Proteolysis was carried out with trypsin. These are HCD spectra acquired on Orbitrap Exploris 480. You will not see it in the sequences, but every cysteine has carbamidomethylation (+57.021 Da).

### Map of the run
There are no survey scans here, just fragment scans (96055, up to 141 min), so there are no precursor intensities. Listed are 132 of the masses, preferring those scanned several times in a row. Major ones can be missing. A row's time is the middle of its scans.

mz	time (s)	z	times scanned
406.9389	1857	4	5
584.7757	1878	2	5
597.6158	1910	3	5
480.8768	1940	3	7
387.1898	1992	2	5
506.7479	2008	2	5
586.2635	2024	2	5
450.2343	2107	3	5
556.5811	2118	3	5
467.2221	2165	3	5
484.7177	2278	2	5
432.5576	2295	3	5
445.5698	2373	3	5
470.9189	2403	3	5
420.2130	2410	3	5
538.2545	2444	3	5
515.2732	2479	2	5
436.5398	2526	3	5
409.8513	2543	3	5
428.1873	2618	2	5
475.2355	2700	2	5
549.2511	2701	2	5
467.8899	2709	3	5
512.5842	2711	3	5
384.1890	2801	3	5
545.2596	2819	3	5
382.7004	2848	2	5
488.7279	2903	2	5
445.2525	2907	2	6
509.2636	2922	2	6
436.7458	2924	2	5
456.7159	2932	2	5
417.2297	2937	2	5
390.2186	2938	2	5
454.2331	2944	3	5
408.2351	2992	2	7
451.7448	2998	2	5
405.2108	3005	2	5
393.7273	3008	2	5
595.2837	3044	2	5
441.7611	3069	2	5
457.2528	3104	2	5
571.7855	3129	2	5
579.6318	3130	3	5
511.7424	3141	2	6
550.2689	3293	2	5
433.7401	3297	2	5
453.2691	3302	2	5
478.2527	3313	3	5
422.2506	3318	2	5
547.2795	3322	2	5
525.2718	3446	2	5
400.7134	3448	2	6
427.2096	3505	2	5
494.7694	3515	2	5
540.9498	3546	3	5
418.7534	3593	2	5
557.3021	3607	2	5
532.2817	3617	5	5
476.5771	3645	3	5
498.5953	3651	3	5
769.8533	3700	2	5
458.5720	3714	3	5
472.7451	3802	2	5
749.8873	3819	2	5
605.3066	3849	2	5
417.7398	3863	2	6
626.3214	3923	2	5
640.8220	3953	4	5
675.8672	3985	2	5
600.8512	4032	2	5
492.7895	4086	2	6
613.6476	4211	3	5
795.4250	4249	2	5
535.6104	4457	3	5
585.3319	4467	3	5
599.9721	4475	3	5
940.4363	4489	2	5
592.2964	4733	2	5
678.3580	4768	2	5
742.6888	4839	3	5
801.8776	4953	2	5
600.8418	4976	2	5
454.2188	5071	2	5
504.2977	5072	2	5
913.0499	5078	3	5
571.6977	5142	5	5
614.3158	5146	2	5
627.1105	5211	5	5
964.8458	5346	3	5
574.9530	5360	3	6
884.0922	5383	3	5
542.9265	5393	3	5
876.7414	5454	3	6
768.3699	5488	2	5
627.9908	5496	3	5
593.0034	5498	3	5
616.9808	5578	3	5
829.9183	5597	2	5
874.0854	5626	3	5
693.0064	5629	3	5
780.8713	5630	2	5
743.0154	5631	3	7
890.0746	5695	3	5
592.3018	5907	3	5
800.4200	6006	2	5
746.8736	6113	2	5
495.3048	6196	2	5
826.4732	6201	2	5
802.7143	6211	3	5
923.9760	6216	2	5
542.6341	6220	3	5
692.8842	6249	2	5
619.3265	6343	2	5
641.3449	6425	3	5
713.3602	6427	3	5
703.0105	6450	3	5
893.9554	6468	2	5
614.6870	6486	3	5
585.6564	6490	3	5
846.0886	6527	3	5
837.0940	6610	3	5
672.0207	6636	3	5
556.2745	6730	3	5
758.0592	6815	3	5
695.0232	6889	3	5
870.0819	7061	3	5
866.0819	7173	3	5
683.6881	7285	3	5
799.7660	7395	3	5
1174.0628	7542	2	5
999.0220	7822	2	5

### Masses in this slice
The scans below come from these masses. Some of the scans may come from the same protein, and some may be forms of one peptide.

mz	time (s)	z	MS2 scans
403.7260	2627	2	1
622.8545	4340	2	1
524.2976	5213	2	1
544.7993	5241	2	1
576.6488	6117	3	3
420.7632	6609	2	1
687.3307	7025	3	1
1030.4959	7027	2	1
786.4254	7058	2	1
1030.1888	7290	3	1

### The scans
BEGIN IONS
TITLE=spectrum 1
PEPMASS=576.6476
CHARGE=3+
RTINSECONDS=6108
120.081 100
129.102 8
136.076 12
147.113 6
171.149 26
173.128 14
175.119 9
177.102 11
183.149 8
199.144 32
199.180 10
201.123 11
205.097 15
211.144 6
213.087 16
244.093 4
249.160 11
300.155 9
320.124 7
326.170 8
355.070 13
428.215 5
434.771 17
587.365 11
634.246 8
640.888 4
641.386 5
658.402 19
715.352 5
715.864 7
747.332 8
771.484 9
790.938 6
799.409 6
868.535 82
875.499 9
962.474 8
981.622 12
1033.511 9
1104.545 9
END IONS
Ion assignments:
120.081  imm(F)
175.119  y1
177.102  a2
183.149  internal-LP-CO
205.097  b2
211.144  internal-LP
244.093  internal-DGA
300.155  internal-ADI
320.124  b3
434.771  y8++
587.365  y5
634.246  b7
640.888  y12++
641.386  y12++ M+1
658.402  y6
747.332  b8
771.484  y7
790.938  y16++
868.535  y8
981.622  y9
Candidates: {"FGDGAADILPLAGLNKR": "90%"}
From: NH(3)-dependent NAD(+) synthetase (nadE2, Q1MJN1, Rhizobium johnstonii)
Probably mixed in: VVVPDIAAYDAFYKR, 3+, precursor 576.31. Ions: b2 199.144, y6 799.409, y7 962.474, y8 1033.511, y9 1104.545

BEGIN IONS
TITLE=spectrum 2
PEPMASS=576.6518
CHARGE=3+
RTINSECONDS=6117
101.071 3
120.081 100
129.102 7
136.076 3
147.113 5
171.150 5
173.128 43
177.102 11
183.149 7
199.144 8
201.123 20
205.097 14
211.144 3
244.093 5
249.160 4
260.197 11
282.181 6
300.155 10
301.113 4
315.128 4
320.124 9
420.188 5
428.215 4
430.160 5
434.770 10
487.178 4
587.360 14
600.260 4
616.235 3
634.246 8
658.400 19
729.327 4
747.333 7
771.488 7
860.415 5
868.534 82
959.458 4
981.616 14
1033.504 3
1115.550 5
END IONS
The same precursor as scan 1 and at about the same time. The peaks in common include scan 1's b7, b8, y5, y6, y7, y8, y8++ and y9.
Ion assignments:
120.081  imm(F)
177.102  a2
183.149  internal-LP-CO
205.097  b2
211.144  internal-LP
244.093  internal-DGA
282.181  internal-PLA
300.155  internal-ADI
301.113  internal-GDGA
315.128  internal-DGAA
320.124  b3
434.770  y8++
587.360  y5
616.235  b7-H2O
634.246  b7
658.400  y6
729.327  b8-H2O
747.333  b8
771.488  y7
860.415  b9
868.534  y8
981.616  y9
Candidates: {"FGDGAADILPLAGLNKR": "99%"}
From: NH(3)-dependent NAD(+) synthetase (nadE2, Q1MJN1, Rhizobium johnstonii)

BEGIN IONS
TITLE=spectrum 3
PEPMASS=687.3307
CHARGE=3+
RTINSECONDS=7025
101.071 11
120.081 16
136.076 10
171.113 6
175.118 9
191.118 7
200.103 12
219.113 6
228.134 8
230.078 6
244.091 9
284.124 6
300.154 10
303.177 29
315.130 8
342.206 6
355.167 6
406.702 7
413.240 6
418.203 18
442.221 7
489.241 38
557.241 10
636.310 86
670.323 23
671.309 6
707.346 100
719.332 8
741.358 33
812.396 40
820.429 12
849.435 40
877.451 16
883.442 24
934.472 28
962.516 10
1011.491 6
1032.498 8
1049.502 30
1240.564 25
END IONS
Ion assignments:
101.071  imm(Q)
120.081  imm(F)
171.113  internal-GL
175.118  y1
191.118  internal-AF-CO
200.103  internal-AQ
219.113  internal-AF
228.134  internal-GGL
230.078  internal-DGG
244.091  internal-QD
284.124  internal-PAD
303.177  y3
315.130  internal-AQD
418.203  y4
489.241  y5
557.241  b6
636.310  y6
670.323  b7
707.346  y7
741.358  b8
812.396  b9
820.429  y8
877.451  y9
883.442  b10
934.472  y10
1011.491  b11
1049.502  y11
1240.564  b14
Candidates: {"APADAMLAAAQDGGLAFADAGR": "98%"}
From: NH(3)-dependent NAD(+) synthetase (nadE2, Q1MJN1, Rhizobium johnstonii)
Probably mixed in: EGLLLPVDDYIK, 2+, precursor 687.88. Ions: b3 300.154, b4 413.240, y7 849.435, y8 962.516

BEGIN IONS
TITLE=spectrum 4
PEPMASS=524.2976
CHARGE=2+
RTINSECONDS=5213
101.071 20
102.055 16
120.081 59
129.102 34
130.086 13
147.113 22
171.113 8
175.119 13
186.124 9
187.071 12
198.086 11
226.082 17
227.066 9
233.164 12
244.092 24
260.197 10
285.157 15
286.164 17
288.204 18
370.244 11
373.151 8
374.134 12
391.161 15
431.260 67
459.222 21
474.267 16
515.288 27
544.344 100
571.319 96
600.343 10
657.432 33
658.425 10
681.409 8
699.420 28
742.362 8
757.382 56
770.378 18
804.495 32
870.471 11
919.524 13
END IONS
Ion assignments:
101.071  a1
120.081  imm(F)
129.102  y1-H2O
130.086  y1-NH3
147.113  y1
171.113  internal-LG
226.082  b2-H2O
227.066  b2-NH3
244.092  b2
260.197  y2
285.157  internal-LGN
373.151  b3-H2O
374.134  b3-NH3
391.161  b3
431.260  y4
515.288  precursor-H2O++
544.344  y5
657.432  y6
770.378  b7-H2O
804.495  y7
919.524  y8
Candidates: {"QDFILGNIK": "99%"}
From: NH(3)-dependent NAD(+) synthetase (nadE2, Q1MJN1, Rhizobium johnstonii)
Probably mixed in: GKFPIGVIGEPGELR, 3+, precursor 523.63. Ions: y1 175.119, b2 186.124, y2 288.204, y4 474.267, y5 571.319, b7 699.420, y7 757.382, y8 870.471

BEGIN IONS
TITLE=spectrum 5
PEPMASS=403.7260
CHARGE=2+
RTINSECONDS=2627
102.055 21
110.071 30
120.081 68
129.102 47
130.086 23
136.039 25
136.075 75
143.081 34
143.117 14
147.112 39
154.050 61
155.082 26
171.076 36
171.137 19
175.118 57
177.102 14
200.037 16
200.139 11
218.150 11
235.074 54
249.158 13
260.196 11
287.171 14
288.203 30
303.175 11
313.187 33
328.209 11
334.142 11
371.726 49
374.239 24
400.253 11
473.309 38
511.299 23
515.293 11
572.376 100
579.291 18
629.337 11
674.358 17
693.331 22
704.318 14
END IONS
Ion assignments:
129.102  y1-H2O
130.086  y1-NH3
147.112  y1
171.076  b2-CH4SO
235.074  b2
260.196  y2
313.187  internal-VVN
334.142  b3
371.726  precursor-CH4SO++
374.239  y3
473.309  y4
572.376  y5
Candidates: {"SM(ox)VVNIK": "99%"}
From: NH(3)-dependent NAD(+) synthetase (nadE2, Q1MJN1, Rhizobium johnstonii)

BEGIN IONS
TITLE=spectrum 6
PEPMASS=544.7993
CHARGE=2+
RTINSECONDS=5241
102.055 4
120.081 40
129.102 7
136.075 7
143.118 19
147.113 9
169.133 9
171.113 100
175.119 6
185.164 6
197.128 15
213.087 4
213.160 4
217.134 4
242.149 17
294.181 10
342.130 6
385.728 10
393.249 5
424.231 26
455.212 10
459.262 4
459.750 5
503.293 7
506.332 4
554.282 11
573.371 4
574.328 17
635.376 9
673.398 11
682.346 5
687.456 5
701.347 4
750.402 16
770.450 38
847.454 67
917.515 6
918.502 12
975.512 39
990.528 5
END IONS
Ion assignments:
102.055  imm(E)
120.081  imm(F)
129.102  y1-H2O
143.118  a2
147.113  y1
171.113  b2
185.164  internal-LV-CO
213.087  internal-PD
213.160  internal-LV
242.149  b3
294.181  y2
342.130  internal-PDE
393.249  y3
424.231  y7++
455.212  internal-PDEL
459.750  y8++
506.332  y4
554.282  internal-PDELV
635.376  y5
701.347  internal-PDELVF
750.402  y6
847.454  y7
975.512  y9
Candidates: {"LGAPDELVFK": "90%"}
From: NH(3)-dependent NAD(+) synthetase (nadE2, Q1MJN1, Rhizobium johnstonii)
Probably mixed in: AVFPVAGLGTR, 2+, precursor 544.32. Ions: y1 175.119, y5 503.293, y6 574.328, y7 673.398, y8 770.450, y9 917.515

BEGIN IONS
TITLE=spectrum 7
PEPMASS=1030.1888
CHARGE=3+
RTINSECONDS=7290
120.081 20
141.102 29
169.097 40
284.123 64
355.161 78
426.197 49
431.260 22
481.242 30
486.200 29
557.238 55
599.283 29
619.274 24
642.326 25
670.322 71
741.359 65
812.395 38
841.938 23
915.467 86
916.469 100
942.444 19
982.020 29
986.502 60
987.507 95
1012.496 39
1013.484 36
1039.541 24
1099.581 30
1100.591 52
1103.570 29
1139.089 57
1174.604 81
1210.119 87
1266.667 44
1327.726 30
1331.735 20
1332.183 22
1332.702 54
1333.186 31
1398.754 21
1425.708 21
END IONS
Relative to scan 3, this peptide measures about 1028.57 Da heavier. Recurring here: that scan's b6, b7, b8 and b9. Moved by the same mass: scan 3's y3 to 1331.735 (y12 here).
Ion assignments:
120.081  imm(F)
141.102  a2
169.097  b2
284.123  internal-PAD
355.161  b4
426.197  b5
431.260  y4
486.200  internal-PADAM
557.238  b6
599.283  internal-PADAML
642.326  a7
670.322  b7
741.359  b8
812.395  b9
982.020  y19++
1012.496  b22-H2O++
1039.541  y20++
1103.570  y21++
1139.089  y22++
1174.604  y23++
1210.119  y24++
1266.667  y25++
1331.735  y12
1332.183  y26++
Candidates: {"APADAMLAAAQDGGLAFADAGRQDFILGNIK": "90%"}
From: NH(3)-dependent NAD(+) synthetase (nadE2, Q1MJN1, Rhizobium johnstonii)

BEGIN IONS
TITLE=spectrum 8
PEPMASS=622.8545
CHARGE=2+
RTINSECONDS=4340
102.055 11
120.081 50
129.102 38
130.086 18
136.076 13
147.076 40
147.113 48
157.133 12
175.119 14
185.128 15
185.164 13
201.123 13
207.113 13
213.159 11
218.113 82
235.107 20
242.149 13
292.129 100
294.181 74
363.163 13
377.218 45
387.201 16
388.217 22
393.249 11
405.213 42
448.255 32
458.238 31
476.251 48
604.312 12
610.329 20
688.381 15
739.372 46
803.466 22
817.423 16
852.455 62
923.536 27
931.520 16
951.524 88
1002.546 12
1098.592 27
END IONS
Relative to scan 6, the neutral mass is about 156.11 Da heavier. Shared peaks include scan 6's y1, y2 and y3.
Ion assignments:
102.055  imm(E)
120.081  imm(F)
129.102  y1-H2O
130.086  y1-NH3
147.113  y1
242.149  internal-LGA
294.181  y2
393.249  y3
610.329  b6
739.372  b7
852.455  b8
951.524  b9
1098.592  b10
Candidates: {"RLGAPDELVFK": "99%"}
From: NH(3)-dependent NAD(+) synthetase (nadE2, Q1MJN1, Rhizobium johnstonii)

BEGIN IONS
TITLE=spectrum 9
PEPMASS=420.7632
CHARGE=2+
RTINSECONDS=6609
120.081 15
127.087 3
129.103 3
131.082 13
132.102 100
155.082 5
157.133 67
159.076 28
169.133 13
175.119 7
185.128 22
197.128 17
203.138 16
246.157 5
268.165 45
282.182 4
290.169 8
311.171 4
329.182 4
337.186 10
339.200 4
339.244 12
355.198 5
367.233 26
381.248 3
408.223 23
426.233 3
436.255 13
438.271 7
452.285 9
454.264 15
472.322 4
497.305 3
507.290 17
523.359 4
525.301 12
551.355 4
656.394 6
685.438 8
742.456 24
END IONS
Ion assignments:
131.082  internal-SA-CO
132.102  y1
157.133  a2
159.076  internal-SA
169.133  internal-PV-CO
185.128  b2
197.128  internal-PV
203.138  y2
268.165  internal-PVA
282.182  b3
290.169  y3
329.182  internal-AVSA
367.233  internal-PVAV
381.248  b4
452.285  b5
454.264  internal-PVAVS
523.359  a6
525.301  internal-PVAVSA
551.355  b6
656.394  y7
Candidates: {"ALPVAVSAL": "99%"}
From: NH(3)-dependent NAD(+) synthetase (nadE2, Q1MJN1, Rhizobium johnstonii)

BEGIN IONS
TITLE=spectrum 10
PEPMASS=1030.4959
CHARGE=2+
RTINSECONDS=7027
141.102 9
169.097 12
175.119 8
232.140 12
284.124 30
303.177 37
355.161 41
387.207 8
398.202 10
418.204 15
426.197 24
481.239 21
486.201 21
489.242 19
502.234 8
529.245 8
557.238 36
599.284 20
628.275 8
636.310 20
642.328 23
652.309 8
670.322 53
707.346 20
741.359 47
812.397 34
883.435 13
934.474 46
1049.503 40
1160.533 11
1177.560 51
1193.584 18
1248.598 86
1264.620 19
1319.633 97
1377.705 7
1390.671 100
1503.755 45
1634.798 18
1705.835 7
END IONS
Same neutral mass as scan 3, in a different charge state and at about the same time. The peaks in common include scan 3's y1, y3, y4, y5, y6, y7, y10 and y11.
Ion assignments:
141.102  a2
169.097  b2
175.119  y1
232.140  y2
284.124  internal-PAD
303.177  y3
355.161  b4
387.207  internal-AMLA
398.202  a5
418.204  y4
426.197  b5
486.201  internal-PADAM
489.242  y5
529.245  a6
557.238  b6
599.284  internal-PADAML
636.310  y6
642.328  a7
652.309  b7-H2O
670.322  b7
707.346  y7
741.359  b8
812.397  b9
883.435  b10
934.474  y10
1049.503  y11
1160.533  y12-NH3
1177.560  y12
1248.598  y13
1319.633  y14
1390.671  y15
1503.755  y16
1634.798  y17
1705.835  y18
Candidates: {"APADAMLAAAQDGGLAFADAGR": "98%"}
From: NH(3)-dependent NAD(+) synthetase (nadE2, Q1MJN1, Rhizobium johnstonii)

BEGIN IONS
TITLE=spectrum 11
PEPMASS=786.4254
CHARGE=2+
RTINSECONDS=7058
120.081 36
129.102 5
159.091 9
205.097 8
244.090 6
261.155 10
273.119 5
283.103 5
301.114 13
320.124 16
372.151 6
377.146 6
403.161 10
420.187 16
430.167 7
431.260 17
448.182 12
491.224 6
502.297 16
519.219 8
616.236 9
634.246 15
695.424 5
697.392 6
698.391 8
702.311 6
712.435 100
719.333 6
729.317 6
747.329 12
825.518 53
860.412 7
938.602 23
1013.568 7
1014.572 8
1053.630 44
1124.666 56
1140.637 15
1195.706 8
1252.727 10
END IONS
Against scan 1, this peptide measures about 156.08 Da lighter. Shared peaks include scan 1's b2, b3, b7 and b8. Moved by the same mass: that scan's y8 to 712.435 (y7 here), y9 to 825.518 (y8 here).
Ion assignments:
120.081  imm(F)
129.102  y1-H2O
205.097  b2
244.090  internal-DGA
261.155  y2
301.114  internal-GDGA
320.124  b3
377.146  b4
420.187  a5
431.260  y4
448.182  b5
491.224  a6
502.297  y5
519.219  b6
616.236  b7-H2O
634.246  b7
712.435  y7
719.333  a8
729.317  b8-H2O
747.329  b8
825.518  y8
860.412  b9
938.602  y9
1053.630  y10
1124.666  y11
1195.706  y12
1252.727  y13
Candidates: {"FGDGAADILPLAGLNK": "99%"}
From: NH(3)-dependent NAD(+) synthetase (nadE2, Q1MJN1, Rhizobium johnstonii)

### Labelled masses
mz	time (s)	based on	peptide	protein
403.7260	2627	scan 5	SM(ox)VVNIK	nadE2
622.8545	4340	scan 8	RLGAPDELVFK	nadE2
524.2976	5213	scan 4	QDFILGNIK	nadE2
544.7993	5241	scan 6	LGAPDELVFK	nadE2
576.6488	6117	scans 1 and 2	FGDGAADILPLAGLNKR	nadE2
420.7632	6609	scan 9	ALPVAVSAL	nadE2
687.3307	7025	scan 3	APADAMLAAAQDGGLAFADAGR	nadE2
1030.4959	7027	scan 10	APADAMLAAAQDGGLAFADAGR	nadE2
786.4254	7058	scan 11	FGDGAADILPLAGLNK	nadE2
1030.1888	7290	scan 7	APADAMLAAAQDGGLAFADAGRQDFILGNIK	nadE2

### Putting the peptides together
- Scans 1, 2, 3, 4, 5, 6, 7, 8, 9, 10 and 11: 9 peptides of NH(3)-dependent NAD(+) synthetase (nadE2, Q1MJN1, Rhizobium johnstonii). These scans cover residues 107-144, 180-196, 204-214 and 269-277 of its 277 residues.